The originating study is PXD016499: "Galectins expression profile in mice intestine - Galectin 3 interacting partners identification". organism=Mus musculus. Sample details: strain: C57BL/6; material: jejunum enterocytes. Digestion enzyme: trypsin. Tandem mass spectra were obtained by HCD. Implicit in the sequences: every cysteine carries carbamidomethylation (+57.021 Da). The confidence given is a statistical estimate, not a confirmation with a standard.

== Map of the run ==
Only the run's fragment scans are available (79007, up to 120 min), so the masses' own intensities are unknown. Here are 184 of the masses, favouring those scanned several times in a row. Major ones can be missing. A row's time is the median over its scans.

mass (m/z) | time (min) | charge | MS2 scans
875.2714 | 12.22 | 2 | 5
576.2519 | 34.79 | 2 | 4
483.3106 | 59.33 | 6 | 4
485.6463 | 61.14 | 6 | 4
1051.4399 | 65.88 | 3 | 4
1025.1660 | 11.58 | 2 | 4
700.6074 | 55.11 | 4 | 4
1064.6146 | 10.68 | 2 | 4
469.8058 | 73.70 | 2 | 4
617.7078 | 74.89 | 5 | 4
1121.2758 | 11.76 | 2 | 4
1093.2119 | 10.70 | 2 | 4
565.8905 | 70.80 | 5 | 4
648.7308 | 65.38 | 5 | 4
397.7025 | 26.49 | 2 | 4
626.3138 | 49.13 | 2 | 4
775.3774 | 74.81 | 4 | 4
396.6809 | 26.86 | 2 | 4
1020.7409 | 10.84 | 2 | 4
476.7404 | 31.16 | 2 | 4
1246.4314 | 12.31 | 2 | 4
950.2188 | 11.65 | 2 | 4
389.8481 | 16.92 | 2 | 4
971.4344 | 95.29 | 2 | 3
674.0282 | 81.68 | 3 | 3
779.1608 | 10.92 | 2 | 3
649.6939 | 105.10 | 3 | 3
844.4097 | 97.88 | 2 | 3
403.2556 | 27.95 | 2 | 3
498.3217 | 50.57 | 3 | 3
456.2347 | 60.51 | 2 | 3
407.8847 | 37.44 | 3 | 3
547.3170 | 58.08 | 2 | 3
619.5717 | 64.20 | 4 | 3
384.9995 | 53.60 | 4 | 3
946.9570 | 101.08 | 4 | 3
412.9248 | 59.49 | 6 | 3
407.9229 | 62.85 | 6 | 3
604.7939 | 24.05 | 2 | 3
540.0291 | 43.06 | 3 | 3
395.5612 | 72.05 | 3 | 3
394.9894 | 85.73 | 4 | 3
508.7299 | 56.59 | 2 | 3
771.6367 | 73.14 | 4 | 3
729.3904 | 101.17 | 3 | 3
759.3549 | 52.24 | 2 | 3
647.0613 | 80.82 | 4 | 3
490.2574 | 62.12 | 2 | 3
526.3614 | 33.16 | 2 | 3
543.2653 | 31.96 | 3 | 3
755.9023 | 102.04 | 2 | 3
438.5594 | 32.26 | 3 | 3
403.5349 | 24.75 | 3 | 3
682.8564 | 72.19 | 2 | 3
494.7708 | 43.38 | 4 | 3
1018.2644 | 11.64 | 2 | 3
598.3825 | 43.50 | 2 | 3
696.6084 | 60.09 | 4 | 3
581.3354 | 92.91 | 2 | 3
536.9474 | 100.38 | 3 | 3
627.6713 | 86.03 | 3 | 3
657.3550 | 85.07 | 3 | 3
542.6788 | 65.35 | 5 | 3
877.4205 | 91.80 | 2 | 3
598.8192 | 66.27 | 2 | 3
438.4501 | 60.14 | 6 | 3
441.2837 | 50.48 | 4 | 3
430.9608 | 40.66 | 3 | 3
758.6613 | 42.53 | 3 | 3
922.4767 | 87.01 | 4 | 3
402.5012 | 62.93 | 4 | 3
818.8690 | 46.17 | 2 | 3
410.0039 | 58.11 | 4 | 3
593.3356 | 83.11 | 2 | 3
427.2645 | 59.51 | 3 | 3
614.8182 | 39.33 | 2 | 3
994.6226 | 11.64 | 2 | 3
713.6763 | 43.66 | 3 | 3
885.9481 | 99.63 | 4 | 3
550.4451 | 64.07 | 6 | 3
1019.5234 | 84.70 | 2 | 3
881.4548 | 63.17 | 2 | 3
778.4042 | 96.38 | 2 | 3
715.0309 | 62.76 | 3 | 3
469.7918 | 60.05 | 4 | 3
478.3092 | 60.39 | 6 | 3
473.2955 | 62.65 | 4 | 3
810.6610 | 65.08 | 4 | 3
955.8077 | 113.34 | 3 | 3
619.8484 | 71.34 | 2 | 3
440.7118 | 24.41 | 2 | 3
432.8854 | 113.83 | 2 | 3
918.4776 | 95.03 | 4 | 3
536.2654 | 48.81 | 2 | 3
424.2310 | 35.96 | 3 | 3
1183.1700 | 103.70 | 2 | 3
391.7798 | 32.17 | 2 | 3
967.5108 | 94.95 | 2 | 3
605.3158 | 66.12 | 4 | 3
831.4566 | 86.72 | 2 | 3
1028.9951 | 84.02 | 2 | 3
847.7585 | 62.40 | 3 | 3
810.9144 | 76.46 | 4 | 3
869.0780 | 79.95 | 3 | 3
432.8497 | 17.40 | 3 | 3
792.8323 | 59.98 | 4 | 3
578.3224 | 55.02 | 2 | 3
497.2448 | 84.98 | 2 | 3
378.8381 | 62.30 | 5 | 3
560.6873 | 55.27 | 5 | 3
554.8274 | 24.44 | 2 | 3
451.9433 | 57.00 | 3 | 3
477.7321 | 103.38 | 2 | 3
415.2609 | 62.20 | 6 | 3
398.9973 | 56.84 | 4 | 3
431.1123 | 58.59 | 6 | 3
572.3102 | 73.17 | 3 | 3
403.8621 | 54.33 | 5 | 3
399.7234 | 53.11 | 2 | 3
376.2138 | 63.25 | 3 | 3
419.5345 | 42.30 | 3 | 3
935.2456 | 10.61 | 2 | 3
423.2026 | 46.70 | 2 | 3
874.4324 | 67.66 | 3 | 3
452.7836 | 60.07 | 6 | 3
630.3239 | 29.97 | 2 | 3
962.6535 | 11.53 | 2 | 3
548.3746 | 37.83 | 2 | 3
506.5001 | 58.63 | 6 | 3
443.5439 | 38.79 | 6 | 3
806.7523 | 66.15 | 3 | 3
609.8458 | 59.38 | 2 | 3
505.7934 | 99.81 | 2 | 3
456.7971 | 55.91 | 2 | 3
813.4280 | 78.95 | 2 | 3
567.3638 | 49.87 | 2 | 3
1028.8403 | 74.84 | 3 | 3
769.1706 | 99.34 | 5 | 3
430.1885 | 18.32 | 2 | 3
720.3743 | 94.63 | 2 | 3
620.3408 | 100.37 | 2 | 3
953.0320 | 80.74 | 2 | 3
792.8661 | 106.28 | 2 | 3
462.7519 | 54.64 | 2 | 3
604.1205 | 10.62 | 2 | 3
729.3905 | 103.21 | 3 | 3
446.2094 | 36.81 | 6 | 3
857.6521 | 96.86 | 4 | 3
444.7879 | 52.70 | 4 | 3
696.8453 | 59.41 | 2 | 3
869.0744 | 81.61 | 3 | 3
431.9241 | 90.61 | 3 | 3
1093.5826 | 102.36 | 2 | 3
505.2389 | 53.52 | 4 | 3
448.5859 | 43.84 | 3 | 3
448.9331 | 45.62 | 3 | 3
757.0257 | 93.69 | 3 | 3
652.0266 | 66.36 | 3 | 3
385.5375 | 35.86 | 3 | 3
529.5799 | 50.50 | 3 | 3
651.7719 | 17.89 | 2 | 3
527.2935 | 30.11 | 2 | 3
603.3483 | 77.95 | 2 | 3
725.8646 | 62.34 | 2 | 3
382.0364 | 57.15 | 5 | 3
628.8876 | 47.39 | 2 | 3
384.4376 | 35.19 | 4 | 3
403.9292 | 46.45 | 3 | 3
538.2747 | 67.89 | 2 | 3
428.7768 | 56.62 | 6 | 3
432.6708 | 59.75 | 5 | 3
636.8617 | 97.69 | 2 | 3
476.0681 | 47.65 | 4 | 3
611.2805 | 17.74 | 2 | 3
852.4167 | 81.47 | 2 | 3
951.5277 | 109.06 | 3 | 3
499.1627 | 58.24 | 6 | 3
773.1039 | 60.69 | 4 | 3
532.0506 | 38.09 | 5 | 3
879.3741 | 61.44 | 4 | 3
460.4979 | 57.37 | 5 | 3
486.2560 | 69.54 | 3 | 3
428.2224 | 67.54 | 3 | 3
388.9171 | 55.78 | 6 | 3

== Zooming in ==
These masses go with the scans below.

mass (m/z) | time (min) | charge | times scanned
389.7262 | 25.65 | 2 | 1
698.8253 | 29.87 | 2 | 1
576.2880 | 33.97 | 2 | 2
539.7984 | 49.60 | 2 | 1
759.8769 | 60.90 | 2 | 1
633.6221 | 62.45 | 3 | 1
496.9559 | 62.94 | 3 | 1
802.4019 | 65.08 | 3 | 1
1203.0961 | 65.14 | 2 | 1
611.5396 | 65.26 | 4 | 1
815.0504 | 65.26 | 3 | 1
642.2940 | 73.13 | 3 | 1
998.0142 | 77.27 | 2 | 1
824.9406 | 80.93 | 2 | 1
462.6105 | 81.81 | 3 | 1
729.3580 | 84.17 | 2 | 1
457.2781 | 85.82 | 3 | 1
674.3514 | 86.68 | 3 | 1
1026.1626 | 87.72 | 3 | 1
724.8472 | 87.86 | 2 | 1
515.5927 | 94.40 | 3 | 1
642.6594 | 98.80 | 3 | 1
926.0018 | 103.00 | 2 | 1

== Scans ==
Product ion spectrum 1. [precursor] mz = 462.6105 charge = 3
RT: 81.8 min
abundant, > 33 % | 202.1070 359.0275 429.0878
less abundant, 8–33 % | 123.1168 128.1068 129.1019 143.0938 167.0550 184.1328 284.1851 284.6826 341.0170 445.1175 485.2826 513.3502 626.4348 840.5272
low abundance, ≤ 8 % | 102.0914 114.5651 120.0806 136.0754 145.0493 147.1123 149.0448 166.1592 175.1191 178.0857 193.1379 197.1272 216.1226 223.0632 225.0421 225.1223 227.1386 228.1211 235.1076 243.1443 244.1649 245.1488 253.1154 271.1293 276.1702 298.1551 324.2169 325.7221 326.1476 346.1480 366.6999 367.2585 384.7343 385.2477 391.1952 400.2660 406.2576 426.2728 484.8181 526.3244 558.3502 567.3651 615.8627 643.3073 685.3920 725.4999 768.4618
Labelled peaks: 128.1068: a1; 513.3502: y4; 129.1019: y1-H2O; 626.4348: y5; 840.5272: y7; 558.3502: y9^2; 643.3073: b5-H2O; 120.0806: F immonium; 615.8627: y10^2; 400.2660: y3; 725.4999: y6; 484.8181: y8^2; 244.1649: y2; 253.1154: b2-H2O; 227.1386: y2-NH3; 271.1293: b2; 147.1123: y1; 391.1952: int DFK
First choice: (+42.01)-LDFKDVLLRPK [0.90]

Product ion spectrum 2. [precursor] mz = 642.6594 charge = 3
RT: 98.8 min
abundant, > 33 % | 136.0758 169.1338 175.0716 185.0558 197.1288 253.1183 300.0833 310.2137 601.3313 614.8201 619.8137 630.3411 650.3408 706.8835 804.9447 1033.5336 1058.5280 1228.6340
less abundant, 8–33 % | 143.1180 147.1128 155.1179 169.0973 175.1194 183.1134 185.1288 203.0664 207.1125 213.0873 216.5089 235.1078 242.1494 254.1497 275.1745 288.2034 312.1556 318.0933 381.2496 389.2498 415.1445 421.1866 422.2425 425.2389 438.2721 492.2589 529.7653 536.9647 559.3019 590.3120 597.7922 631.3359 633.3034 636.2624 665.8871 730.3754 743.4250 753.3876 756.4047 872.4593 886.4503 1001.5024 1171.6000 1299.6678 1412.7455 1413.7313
Labelled peaks: 1058.5280: y9; 185.0558: b2-H2O; 169.1338: int PV-CO; 197.1288: int PV; 300.0833: b3-H2O; 650.3408: y12^2; 1228.6340: y11; 706.8835: y13^2; 630.3411: y5; 175.0716: a2; 804.9447: y15^2; 310.2137: int PVL; 614.8201: y11^2; 1299.6678: y12; 312.1556: int DPV; 203.0664: b2; 559.3019: y4; 147.1128: y1; 275.1745: y2; 242.1494: int LAG; 743.4250: y6; 1412.7455: y13; 536.9647: y15^3; 422.2425: y3; 872.4593: y7; 529.7653: y9^2; 1001.5024: y8; 438.2721: int PVLAG; 318.0933: b3; 185.1288: int LA; 213.0873: int DP; 1171.6000: y10; 756.4047: y14^2; 415.1445: b4; 425.2389: int DPVL; 492.2589: y8-H2O^2; 381.2496: int PVLA
First choice: DSDPVLAGIGEEIAHFQK [0.99]

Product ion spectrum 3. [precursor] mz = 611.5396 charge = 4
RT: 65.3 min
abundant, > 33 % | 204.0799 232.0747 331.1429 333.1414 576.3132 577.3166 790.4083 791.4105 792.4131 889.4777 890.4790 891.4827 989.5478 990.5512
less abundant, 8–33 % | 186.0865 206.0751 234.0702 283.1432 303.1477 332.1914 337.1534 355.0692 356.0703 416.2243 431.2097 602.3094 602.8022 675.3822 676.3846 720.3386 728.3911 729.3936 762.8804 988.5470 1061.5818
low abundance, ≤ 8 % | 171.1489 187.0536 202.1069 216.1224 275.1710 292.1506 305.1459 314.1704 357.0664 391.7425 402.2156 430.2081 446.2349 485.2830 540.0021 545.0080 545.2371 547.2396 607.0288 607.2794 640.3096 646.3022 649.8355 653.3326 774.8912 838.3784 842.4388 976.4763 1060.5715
Labelled peaks: -
First choice: none found

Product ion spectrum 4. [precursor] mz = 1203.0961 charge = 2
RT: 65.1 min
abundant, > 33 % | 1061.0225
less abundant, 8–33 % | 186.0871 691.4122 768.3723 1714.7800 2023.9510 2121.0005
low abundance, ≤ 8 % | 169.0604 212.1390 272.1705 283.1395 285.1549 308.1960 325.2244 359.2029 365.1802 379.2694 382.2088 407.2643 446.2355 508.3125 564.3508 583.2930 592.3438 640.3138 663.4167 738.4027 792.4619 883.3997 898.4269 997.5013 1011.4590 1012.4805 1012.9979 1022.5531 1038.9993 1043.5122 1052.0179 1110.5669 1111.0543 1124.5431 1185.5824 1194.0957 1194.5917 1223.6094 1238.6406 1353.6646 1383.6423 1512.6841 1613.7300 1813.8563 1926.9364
Labelled peaks: 1061.0225: y19^2; 1714.7800: y15; 186.0871: b2; 691.4122: b7; 768.3723: y7; 407.2643: int VPPL; 1613.7300: y14; 1813.8563: y16; 1011.4590: y9; 1052.0179: y19-H2O^2; 1383.6423: y12; 1124.5431: y10; 308.1960: int PPL; 285.1549: b3; 592.3438: b6; 883.3997: y8; 1512.6841: y13; 446.2355: y4; 272.1705: y2; 640.3138: y6; 663.4167: a7; 508.3125: int PPLVT; 1223.6094: y11; 359.2029: y3; 1194.5917: prec-NH3^2; 365.1802: b4-NH3; 792.4619: b8; 169.0604: b2-NH3; 583.2930: y5; 382.2088: b4; 1022.5531: b10; 564.3508: a6; 1926.9364: y17; 898.4269: y16-H2O^2; 1194.0957: prec-H2O^2
First choice: GQVPPLVTTECVIQDQGHSSPR [0.99]

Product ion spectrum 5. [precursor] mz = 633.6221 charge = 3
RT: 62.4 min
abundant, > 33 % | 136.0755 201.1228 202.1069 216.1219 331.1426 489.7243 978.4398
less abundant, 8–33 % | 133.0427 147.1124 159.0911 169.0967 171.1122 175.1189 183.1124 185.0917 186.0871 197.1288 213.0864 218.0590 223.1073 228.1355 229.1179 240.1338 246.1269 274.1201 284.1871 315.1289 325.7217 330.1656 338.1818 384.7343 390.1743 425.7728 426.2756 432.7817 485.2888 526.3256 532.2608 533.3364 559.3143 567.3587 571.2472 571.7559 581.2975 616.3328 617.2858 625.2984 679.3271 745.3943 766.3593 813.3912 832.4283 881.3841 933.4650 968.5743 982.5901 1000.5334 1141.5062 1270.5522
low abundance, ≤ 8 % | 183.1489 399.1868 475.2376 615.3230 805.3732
Labelled peaks: 978.4398: y8; 136.0755: Y immonium; 489.7243: y8^2; 331.1426: b3; 766.3593: y6; 133.0427: C(cam) immonium; 1141.5062: y9; 881.3841: y7; 532.2608: y4; 315.1289: int NAE; 175.1189: y1; 571.2472: y9^2; 679.3271: y5; 1270.5522: y10; 171.1122: b2; 338.1818: y2; 475.2376: y3
First choice: LGCINAEYPDSFGHYR [0.99]

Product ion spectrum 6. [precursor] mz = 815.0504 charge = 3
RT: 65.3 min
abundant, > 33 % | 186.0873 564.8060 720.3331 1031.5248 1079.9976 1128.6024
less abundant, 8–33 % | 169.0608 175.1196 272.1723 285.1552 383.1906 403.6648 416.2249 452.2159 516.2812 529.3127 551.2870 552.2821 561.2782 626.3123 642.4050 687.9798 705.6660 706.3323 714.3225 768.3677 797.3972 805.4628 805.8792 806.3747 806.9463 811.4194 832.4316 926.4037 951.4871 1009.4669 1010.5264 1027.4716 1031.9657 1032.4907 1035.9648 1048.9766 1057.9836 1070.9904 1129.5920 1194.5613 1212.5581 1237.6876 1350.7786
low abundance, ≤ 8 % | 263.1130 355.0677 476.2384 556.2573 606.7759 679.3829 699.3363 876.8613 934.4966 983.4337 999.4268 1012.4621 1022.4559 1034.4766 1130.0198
Labelled peaks: 720.3331: y19^3; 186.0873: b2; 1079.9976: y19^2; 768.3677: y7; 169.0608: b2-NH3; 1070.9904: y19-H2O^2; 272.1723: y2; 285.1552: b3; 175.1196: y1; 926.4037: y16^2; 1022.4559: y18-H2O^2; 876.8613: y15^2
First choice: GQVPPLVTTECVIQDQGHSSPR, carrying a calcium ion in place of two protons (+37.947 Da) at an undetermined site [0.40]; alternatively anything else [0.60]

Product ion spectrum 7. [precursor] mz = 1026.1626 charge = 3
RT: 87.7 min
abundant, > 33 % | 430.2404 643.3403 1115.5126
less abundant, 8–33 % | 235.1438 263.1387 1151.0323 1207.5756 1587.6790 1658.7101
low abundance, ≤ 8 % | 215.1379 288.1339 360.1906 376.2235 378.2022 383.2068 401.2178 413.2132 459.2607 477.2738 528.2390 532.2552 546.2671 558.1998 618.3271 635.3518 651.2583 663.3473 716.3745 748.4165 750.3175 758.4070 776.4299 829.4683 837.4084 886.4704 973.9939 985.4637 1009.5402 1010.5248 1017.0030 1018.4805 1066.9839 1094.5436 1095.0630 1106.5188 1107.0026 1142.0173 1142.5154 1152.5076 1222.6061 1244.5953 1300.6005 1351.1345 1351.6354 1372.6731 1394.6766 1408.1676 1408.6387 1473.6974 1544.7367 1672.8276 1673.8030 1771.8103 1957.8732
Labelled peaks: 643.3403: y5; 1115.5126: y19^2; 1151.0323: y20^2; 1207.5756: y21^2; 263.1387: b2; 235.1438: a2; 1300.6005: y22^2; 1351.6354: y23^2 isotope; 401.2178: int LTW; 376.2235: b3; 288.1339: int TW; 477.2738: b4; 459.2607: b4-H2O; 1107.0026: y19-NH3^2; 1351.1345: y23^2; 1142.5154: y20-NH3^2; 1473.6974: y12; 663.3473: b5; 1672.8276: y14; 829.4683: b7-H2O; 1106.5188: y19-H2O^2; 1066.9839: y18^2; 383.2068: int PRE; 1142.0173: y20-H2O^2; 1544.7367: y13; 886.4704: y7; 1244.5953: y10; 378.2022: int YLT; 635.3518: a5; 1372.6731: y11; 360.1906: int YLT-H2O; 776.4299: b6; 215.1379: int LT
First choice: VYLTWLAPSEEDQATQETQKDPREEL [0.99]

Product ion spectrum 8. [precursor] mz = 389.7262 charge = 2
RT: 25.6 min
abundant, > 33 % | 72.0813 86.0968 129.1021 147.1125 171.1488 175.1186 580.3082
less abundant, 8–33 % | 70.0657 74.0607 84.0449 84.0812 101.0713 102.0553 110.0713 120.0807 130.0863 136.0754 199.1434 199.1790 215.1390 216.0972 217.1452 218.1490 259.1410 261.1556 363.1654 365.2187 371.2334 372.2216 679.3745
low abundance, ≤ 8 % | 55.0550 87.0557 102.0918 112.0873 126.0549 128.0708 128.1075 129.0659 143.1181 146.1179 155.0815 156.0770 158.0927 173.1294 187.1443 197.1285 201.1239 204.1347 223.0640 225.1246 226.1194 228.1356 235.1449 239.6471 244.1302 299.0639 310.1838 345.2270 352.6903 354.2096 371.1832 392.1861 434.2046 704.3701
Labelled peaks: 72.0813: V immonium; 171.1488: a2; 129.1021: y1-H2O; 580.3082: y5; 147.1125: y1; 84.0812: K-NH3 immonium; 216.0972: int SQ; 130.0863: y1-NH3; 365.2187: y3; 120.0807: F immonium; 363.1654: int SQF; 199.1434: b2; 218.1490: y2; 679.3745: y6; 84.0449: Q-NH3 immonium; 101.0713: Q immonium; 201.1239: y2-NH3; 434.2046: int SQFA
First choice: VVSQFAK [0.95]

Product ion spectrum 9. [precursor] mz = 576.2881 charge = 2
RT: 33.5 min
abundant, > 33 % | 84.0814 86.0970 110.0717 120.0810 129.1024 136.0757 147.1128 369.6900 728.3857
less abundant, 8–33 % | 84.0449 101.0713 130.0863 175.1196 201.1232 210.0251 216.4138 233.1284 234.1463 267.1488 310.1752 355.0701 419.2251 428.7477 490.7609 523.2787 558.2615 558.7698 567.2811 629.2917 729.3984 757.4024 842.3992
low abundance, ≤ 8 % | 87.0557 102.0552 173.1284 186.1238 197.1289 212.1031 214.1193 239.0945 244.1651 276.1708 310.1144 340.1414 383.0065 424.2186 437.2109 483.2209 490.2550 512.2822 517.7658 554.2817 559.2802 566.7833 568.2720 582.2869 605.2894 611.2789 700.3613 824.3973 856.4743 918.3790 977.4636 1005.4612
Labelled peaks: 129.1024: y1-H2O; 147.1128: y1; 136.0757: Y immonium; 84.0814: K-NH3 immonium; 842.3992: b7; 130.0863: y1-NH3; 567.2811: prec-H2O^2; 310.1752: y2; 84.0449: E-H2O immonium; 629.2917: b5; 490.7609: y8^2; 102.0552: E immonium; 87.0557: N immonium; 424.2186: y3; 977.4636: a8; 1005.4612: b8; 611.2789: b5-H2O
First choice: (+42.01)-ERDVSVNYK [0.40]; alternatively anything else [0.60]

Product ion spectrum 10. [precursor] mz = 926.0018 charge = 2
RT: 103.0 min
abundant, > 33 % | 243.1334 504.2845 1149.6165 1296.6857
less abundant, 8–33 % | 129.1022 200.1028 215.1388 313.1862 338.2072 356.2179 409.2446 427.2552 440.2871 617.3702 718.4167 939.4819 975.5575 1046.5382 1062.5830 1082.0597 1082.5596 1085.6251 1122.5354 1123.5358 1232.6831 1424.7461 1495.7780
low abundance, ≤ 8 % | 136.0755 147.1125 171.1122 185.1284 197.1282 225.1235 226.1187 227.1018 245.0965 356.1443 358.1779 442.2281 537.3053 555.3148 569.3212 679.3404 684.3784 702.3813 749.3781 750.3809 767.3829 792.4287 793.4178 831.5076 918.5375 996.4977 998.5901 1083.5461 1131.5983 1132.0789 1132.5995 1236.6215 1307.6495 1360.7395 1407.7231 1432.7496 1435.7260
Labelled peaks: 504.2845: y4; 243.1334: b2; 1149.6165: y11; 1296.6857: y12; 440.2871: y4-CH4SO; 338.2072: b3-H2O; 215.1388: a2; 356.2179: b3; 1062.5830: y10; 200.1028: int AQ; 1232.6831: y12-CH4SO; 1085.6251: y11-CH4SO; 718.4167: y6; 617.3702: y5; 129.1022: y1-H2O; 975.5575: y9; 313.1862: int LAQ; 1424.7461: y13; 427.2552: b4; 1495.7780: y14; 409.2446: b4-H2O; 185.1284: int LA; 1407.7231: y13-NH3; 1360.7395: y13-CH4SO; 998.5901: y10-CH4SO; 918.5375: y8; 1132.5995: y11-NH3; 537.3053: b5-H2O; 245.0965: int PM(+15.99); 147.1125: y1; 831.5076: y7; 684.3784: b6-H2O; 225.1235: b2-H2O; 1131.5983: y11-H2O; 555.3148: b5; 702.3813: b6; 358.1779: int LPM(+15.99)
First choice: ELLAQFSSGSLTLPM(+15.99)LK [0.99]

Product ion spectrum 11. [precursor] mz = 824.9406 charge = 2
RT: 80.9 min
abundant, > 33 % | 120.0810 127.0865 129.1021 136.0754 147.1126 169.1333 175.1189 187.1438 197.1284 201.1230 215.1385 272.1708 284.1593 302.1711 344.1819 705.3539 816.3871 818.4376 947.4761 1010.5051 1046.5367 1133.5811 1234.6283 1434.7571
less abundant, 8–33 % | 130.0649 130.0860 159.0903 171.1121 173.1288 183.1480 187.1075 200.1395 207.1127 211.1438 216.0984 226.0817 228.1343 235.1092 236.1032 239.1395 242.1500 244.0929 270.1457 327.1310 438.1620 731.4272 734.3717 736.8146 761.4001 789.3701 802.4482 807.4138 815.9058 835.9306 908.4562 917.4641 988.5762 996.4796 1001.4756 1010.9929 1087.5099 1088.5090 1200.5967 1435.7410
Labelled peaks: 947.4761: y8; 1234.6283: y11; 187.1438: a2; 197.1284: b2-H2O; 1133.5811: y10; 175.1189: y1; 818.4376: y7; 215.1385: b2; 705.3539: y6; 284.1593: b3-H2O; 302.1711: b3
First choice: TLSLTSVELSENSLR [0.99]

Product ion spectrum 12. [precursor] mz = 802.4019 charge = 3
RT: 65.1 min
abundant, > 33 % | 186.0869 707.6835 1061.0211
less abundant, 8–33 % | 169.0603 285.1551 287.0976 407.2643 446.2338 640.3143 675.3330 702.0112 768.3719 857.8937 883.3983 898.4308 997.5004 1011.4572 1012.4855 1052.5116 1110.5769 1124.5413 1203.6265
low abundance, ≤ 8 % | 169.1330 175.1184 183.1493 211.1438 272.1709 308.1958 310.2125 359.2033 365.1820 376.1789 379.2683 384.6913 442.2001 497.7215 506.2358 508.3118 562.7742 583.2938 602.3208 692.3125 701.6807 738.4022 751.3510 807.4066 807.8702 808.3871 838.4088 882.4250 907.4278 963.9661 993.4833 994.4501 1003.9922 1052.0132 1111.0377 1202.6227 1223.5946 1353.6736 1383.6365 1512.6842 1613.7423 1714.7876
The same neutral mass as scan 4, in a different charge state and at about the same time. Shared peaks include scan 4's y8, y9, y10, y12, y13, y14, y15 and y19^2.
Labelled peaks: 707.6835: y19^3; 1061.0211: y19^2; 186.0869: b2; 1012.4855: y18^2; 1011.4572: y9; 169.0603: b2-NH3; 883.3983: y8; 768.3719: y7; 1124.5413: y10; 857.8937: y15^2; 285.1551: b3; 640.3143: y6; 407.2643: int VPPL; 898.4308: y16-H2O^2; 1052.5116: y19-NH3^2; 446.2338: y4; 907.4278: y16^2; 211.1438: int PL; 272.1709: y2; 359.2033: y3; 1714.7876: y15; 1383.6365: y12; 308.1958: int PPL; 1613.7423: y14; 583.2938: y5; 183.1493: int PL-CO; 508.3118: int PPLVT; 1052.0132: y19-H2O^2; 1512.6842: y13; 310.2125: int PLV; 562.7742: y10^2; 963.9661: y17^2; 497.7215: y9-NH3^2; 1003.9922: y18-NH3^2; 365.1820: b4-NH3; 751.3510: y7-NH3; 384.6913: y7^2; 506.2358: y9^2; 442.2001: y8^2; 376.1789: y7-NH3^2; 175.1184: y1
First choice: GQVPPLVTTECVIQDQGHSSPR [0.99]

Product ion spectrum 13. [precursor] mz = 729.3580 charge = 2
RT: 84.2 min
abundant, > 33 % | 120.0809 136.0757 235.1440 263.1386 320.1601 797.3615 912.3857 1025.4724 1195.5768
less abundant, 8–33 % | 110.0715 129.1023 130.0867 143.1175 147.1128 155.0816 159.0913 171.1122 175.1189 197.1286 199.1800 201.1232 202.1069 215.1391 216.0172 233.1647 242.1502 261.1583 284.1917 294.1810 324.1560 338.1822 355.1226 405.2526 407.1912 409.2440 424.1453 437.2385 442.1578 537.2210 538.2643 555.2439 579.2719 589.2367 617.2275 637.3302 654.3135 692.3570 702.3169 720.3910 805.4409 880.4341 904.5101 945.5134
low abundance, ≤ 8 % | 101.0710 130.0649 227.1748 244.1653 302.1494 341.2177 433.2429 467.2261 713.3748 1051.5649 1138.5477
Labelled peaks: 235.1440: a2; 136.0757: Y immonium; 1195.5768: y10; 1025.4724: y8; 912.3857: y7; 320.1601: b3; 263.1386: b2; 797.3615: y6; 175.1189: y1; 338.1822: y2; 538.2643: y4; 143.1175: int GL-CO; 405.2526: a4; 171.1122: int GL; 637.3302: y5; 199.1800: int LL-CO; 467.2261: y3; 1138.5477: y9; 302.1494: b3-H2O; 433.2429: b4; 227.1748: int LL
First choice: YVGLLDCVAEYR [0.99]

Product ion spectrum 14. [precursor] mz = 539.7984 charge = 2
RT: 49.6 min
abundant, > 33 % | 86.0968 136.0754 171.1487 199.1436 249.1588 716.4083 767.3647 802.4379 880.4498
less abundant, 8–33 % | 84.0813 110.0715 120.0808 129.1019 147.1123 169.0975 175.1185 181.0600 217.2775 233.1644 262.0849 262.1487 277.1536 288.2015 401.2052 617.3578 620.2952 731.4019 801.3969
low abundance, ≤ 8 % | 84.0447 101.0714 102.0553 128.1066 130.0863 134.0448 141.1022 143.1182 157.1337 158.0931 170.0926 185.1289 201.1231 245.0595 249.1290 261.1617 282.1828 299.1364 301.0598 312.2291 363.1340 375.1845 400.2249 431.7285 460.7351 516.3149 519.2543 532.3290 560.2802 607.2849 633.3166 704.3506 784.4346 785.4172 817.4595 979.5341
Labelled peaks: 86.0968: L/I immonium; 171.1487: a2; 199.1436: b2; 880.4498: y7; 767.3647: y6; 620.2952: y5; 175.1185: y1; 120.0808: F immonium; 262.1487: y2; 817.4595: b7; 519.2543: y4; 431.7285: y7-H2O^2; 375.1845: y6-H2O^2; 312.2291: b3; 158.0931: y1-NH3; 84.0447: E-H2O immonium; 102.0553: E immonium; 979.5341: y8; 101.0714: Q immonium
First choice: VVIFTQESR [0.99]

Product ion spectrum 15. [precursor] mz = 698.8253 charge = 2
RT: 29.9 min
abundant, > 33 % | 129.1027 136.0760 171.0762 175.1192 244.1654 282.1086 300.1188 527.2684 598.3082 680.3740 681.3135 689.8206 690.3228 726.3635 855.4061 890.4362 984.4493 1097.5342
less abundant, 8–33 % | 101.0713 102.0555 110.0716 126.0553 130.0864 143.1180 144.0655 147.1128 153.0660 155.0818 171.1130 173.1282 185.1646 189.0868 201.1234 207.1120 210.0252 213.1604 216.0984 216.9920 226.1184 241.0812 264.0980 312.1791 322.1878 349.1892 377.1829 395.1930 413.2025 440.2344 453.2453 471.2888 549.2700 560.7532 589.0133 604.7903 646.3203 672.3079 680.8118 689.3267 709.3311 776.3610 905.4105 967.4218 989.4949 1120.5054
Labelled peaks: 984.4493: y8; 300.1188: b2; 1097.5342: y9; 282.1086: b2-H2O; 855.4061: y7; 175.1192: y1; 690.3228: prec-H2O^2 isotope; 726.3635: y6; 598.3082: y5; 689.8206: prec-H2O^2; 527.2684: y4; 110.0716: H immonium; 604.7903: y10-NH3^2; 395.1930: b3-H2O; 144.0655: a1; 312.1791: y2; 549.2700: y9^2; 101.0713: Q immonium; 216.0984: int SQ; 413.2025: b3; 709.3311: y6-NH3; 967.4218: y8-NH3; 102.0555: E immonium; 440.2344: y3
First choice: (+42.01)-EQLEEQASQHR [0.75]; alternatively anything else [0.25]

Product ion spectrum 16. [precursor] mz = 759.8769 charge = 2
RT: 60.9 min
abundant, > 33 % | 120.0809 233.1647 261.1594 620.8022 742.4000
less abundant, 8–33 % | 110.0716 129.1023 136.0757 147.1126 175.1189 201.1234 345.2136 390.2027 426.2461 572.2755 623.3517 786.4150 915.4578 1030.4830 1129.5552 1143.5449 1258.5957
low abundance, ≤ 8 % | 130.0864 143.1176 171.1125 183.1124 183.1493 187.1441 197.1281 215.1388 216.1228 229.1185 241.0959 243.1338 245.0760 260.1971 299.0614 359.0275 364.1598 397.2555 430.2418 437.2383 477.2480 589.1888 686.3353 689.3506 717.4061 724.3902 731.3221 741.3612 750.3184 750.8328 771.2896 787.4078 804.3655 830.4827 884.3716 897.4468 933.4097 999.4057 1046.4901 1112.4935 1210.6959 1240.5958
Labelled peaks: 620.8022: y10-H2O^2; 233.1647: a2; 120.0809: F immonium; 261.1594: b2; 623.3517: y5; 1030.4830: y8; 390.2027: b3; 1129.5552: y9; 1258.5957: y10; 786.4150: y6; 129.1023: y1-H2O; 147.1126: y1; 136.0757: Y immonium; 915.4578: y7; 110.0716: H immonium; 201.1234: int EV-CO; 1240.5958: y10-H2O; 260.1971: y2; 243.1338: int LE; 397.2555: y3; 229.1185: int EV; 215.1388: int LE-CO; 130.0864: y1-NH3; 364.1598: int PEH; 477.2480: int PEHI; 245.0760: int DE; 897.4468: y7-H2O
First choice: FLEVDEYPEHIK [0.99]

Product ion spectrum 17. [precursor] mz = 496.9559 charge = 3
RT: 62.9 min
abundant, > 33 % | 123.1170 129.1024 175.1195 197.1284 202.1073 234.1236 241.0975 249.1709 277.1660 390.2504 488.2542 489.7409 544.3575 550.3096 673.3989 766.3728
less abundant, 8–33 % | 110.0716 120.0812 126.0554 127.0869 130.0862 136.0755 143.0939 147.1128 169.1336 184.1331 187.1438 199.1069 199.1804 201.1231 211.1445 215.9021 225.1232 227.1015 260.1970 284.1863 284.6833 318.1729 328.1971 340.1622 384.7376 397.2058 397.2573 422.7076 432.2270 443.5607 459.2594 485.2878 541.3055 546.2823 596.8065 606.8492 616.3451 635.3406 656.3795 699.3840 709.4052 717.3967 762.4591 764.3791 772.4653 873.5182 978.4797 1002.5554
Labelled peaks: 673.3989: y5; 390.2504: b3; 277.1660: b2; 550.3096: y9^2; 249.1709: a2; 544.3575: y4; 129.1024: y1-H2O; 606.8492: y10^2; 110.0716: H immonium; 873.5182: y7; 699.3840: b6-H2O; 772.4653: y6; 616.3451: b5; 328.1971: y5-H2O^2; 147.1128: y1; 541.3055: y9-H2O^2; 130.0862: y1-NH3; 656.3795: y5-NH3; 717.3967: b6; 1002.5554: y8
First choice: (+26.02)-IHLPETVEQLRK [0.80]; alternatively anything else [0.20]

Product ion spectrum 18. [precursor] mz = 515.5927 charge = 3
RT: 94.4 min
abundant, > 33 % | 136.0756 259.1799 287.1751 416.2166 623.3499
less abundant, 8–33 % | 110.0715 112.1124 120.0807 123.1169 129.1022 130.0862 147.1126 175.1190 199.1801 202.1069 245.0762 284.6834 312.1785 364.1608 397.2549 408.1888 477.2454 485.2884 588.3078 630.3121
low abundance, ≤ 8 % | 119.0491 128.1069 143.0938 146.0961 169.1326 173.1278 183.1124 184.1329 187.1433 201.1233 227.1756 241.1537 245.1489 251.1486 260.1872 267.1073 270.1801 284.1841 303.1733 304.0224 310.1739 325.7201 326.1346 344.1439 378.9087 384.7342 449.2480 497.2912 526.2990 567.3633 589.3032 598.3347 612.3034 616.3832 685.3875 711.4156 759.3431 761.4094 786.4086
Against scan 16, this peptide measures about 26.02 Da heavier. Shared peaks include that scan's y1, y3, y5 and y6. Shifted by that mass: scan 16's b2 to 287.1751, b3 to 416.2166.
Labelled peaks: 136.0756: Y immonium; 623.3499: y5; 416.2166: b3; 259.1799: a2; 287.1751: b2; 630.3121: b5; 364.1608: int PEH; 312.1785: y5^2; 120.0807: F immonium; 397.2549: y3; 129.1022: y1-H2O; 110.0715: H immonium; 147.1126: y1; 477.2454: int PEHI; 245.0762: int DE; 130.0862: y1-NH3; 526.2990: y4; 786.4086: y6; 251.1486: int HI; 267.1073: int EH; 146.0961: a1; 344.1439: int EVD; 303.1733: y5-H2O^2; 612.3034: b5-H2O; 326.1346: int EVD-H2O
First choice: (+26.02)-FLEVDEYPEHIK [0.90]

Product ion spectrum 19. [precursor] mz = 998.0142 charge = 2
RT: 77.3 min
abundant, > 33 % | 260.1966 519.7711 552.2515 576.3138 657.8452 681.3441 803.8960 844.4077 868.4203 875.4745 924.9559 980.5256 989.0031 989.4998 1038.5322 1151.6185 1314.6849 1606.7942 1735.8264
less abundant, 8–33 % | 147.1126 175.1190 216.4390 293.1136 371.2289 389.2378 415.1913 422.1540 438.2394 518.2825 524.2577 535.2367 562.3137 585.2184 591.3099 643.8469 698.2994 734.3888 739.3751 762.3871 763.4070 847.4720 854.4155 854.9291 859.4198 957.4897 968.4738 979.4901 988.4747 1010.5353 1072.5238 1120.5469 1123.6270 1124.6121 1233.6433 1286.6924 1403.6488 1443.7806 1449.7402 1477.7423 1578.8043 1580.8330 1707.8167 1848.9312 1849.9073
Labelled peaks: 868.4203: b13^2; 989.4998: prec-NH3^2; 576.3138: b9^2; 803.8960: b12^2; 552.2515: b4; 1151.6185: b9; 519.7711: b8^2; 657.8452: b10^2; 875.4745: b7; 1314.6849: b10; 260.1966: y2; 1735.8264: b13; 1038.5322: b8; 989.0031: prec-H2O^2; 681.3441: y5; 844.4077: y6; 924.9559: b14^2; 1606.7942: b12; 147.1126: y1; 389.2378: y3; 762.3871: b6; 415.1913: b3; 957.4897: y7; 371.2289: y3-H2O; 1443.7806: y11; 1120.5469: y8; 518.2825: y4; 1477.7423: b11; 739.3751: b11^2; 438.2394: b7^2; 1123.6270: a9; 422.1540: int YEE; 1233.6433: y9; 847.4720: a7; 1286.6924: a10; 1848.9312: b14; 1449.7402: a11; 1010.5353: a8; 293.1136: int YE; 859.4198: b13-H2O^2; 1580.8330: y12; 734.3888: a6; 585.2184: int YYEE; 535.2367: int YEEL; 524.2577: a4
First choice: REEHPLLYLYYEELK [0.99]

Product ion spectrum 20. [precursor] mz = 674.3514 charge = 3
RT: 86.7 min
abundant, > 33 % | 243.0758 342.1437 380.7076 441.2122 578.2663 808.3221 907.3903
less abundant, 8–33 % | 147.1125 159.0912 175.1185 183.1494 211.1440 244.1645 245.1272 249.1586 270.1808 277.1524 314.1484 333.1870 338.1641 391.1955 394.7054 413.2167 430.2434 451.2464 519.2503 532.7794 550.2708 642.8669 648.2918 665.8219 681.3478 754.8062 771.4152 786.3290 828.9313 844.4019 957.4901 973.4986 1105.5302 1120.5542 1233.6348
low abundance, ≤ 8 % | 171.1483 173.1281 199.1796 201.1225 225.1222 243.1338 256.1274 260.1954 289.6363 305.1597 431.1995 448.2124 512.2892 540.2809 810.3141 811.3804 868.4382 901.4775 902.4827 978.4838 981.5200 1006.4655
Against scan 19, the neutral mass is about 26.02 Da heavier. Recurring here: that scan's y1, y2, y5, y6, y7, y8 and y9. Shifted by that mass, divided by the ion's charge: that scan's b3 to 441.2122, b4 to 578.2663, b7 to 901.4775, b7^2 to 451.2464, b8^2 to 532.7794.
Labelled peaks: 441.2122: b3; 578.2663: b4; 394.7054: b6^2; 451.2464: b7^2; 1120.5542: y8; 413.2167: a3; 844.4019: y6; 147.1125: y1; 957.4901: y7; 1233.6348: y9; 532.7794: b8^2; 550.2708: a4; 338.1641: b5^2; 681.3478: y5; 260.1954: y2; 289.6363: b4^2; 901.4775: b7
First choice: (+26.02)-REEHPLLYLYYEELK [0.85]; alternatively anything else [0.15]

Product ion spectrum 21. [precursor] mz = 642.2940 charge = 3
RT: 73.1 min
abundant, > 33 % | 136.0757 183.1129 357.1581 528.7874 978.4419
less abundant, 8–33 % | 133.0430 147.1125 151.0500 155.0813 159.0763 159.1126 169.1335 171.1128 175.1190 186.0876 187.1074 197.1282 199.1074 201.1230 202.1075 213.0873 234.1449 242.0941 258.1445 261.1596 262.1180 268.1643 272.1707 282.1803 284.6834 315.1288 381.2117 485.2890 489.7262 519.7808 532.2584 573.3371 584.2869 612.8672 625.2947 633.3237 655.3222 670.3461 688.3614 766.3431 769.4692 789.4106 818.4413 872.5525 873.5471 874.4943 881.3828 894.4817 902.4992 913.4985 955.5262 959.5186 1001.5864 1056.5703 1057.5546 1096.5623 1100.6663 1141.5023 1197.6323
Against scan 5, this peptide measures about 26.02 Da heavier. The peaks in common include that scan's y1, y4, y7, y8, y8^2 and y9. Shifted by that mass: that scan's b2 to 197.1282, b3 to 357.1581.
Labelled peaks: 978.4419: y8; 136.0757: Y immonium; 357.1581: b3; 655.3222: b6; 175.1190: y1; 489.7262: y8^2; 881.3828: y7; 197.1282: b2; 584.2869: b5; 532.2584: y4; 1141.5023: y9; 133.0430: C(cam) immonium; 169.1335: a2; 315.1288: int NAE
First choice: (+26.02)-LGCINAEYPDSFGHYR [0.90]

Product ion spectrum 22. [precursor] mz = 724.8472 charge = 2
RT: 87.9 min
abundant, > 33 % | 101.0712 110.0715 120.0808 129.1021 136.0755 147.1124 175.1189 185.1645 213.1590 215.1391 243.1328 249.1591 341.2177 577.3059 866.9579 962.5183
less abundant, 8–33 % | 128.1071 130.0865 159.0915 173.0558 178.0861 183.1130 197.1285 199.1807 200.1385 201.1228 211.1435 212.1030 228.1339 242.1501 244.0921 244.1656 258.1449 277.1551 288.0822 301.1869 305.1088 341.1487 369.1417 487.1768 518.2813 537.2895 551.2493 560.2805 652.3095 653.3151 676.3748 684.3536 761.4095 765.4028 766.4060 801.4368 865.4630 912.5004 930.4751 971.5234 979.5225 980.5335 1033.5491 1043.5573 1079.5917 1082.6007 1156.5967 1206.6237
Labelled peaks: 962.5183: y8; 120.0808: F immonium; 129.1021: y1-H2O; 101.0712: Q immonium; 147.1124: y1; 1033.5491: y9; 288.0822: b3; 487.1768: b5; 130.0865: y1-NH3; 173.0558: b2; 258.1449: y2-H2O; 865.4630: y7; 518.2813: y4
First choice: DGDQAPFSLLEEK [0.99]

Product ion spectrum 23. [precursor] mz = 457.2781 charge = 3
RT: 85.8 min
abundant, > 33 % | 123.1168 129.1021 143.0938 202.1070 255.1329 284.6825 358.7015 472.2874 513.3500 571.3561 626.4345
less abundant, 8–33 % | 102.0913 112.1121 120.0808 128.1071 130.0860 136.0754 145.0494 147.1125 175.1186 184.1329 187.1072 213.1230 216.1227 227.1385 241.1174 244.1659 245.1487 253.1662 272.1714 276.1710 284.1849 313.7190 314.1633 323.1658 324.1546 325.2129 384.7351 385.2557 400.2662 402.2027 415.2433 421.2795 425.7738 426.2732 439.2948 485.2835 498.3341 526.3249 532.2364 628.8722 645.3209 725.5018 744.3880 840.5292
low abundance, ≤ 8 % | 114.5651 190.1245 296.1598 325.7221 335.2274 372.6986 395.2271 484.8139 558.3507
Against scan 1, the neutral mass is about 16.00 Da lighter. Shared peaks include scan 1's y2, y3, y4, y5, y6, y7, y8^2 and y9^2. Shifted by that mass: that scan's b2 to 255.1329.
Labelled peaks: 513.3500: y4; 626.4345: y5; 129.1021: y1-H2O; 255.1329: b2; 227.1385: a2; 645.3209: b5; 840.5292: y7; 120.0808: F immonium; 323.1658: b5^2; 400.2662: y3; 725.5018: y6; 147.1125: y1; 112.1121: a1; 244.1659: y2; 744.3880: b6; 313.7190: y5^2; 130.0860: y1-NH3; 402.2027: b3; 314.1633: b5-H2O^2; 558.3507: y9^2; 484.8139: y8^2; 372.6986: b6^2
First choice: (+26.02)-LDFKDVLLRPK [0.60]; alternatively anything else [0.40]

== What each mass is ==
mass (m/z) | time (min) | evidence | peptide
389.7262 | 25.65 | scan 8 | VVSQFAK
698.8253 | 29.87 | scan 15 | (+42.01)-EQLEEQASQHR (uncertain)
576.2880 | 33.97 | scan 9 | (+42.01)-ERDVSVNYK (only a guess)
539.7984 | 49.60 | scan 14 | VVIFTQESR
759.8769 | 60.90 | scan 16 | FLEVDEYPEHIK
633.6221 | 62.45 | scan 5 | LGCINAEYPDSFGHYR
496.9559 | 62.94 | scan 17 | (+26.02)-IHLPETVEQLRK (uncertain)
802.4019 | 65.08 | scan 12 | GQVPPLVTTECVIQDQGHSSPR
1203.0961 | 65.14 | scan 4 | GQVPPLVTTECVIQDQGHSSPR
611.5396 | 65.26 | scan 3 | no label
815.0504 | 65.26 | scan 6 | GQVPPLVTTECVIQDQGHSSPR, carrying a calcium ion in place of two protons (+37.947 Da) at an undetermined site (only a guess)
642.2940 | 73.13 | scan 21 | (+26.02)-LGCINAEYPDSFGHYR
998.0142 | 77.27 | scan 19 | REEHPLLYLYYEELK
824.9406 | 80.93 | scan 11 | TLSLTSVELSENSLR
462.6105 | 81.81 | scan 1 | (+42.01)-LDFKDVLLRPK
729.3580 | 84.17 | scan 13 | YVGLLDCVAEYR
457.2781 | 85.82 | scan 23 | (+26.02)-LDFKDVLLRPK (uncertain)
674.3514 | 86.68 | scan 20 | (+26.02)-REEHPLLYLYYEELK
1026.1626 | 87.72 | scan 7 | VYLTWLAPSEEDQATQETQKDPREEL
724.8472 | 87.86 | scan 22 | DGDQAPFSLLEEK
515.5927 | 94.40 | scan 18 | (+26.02)-FLEVDEYPEHIK
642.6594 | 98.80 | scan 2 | DSDPVLAGIGEEIAHFQK
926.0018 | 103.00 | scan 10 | ELLAQFSSGSLTLPM(+15.99)LK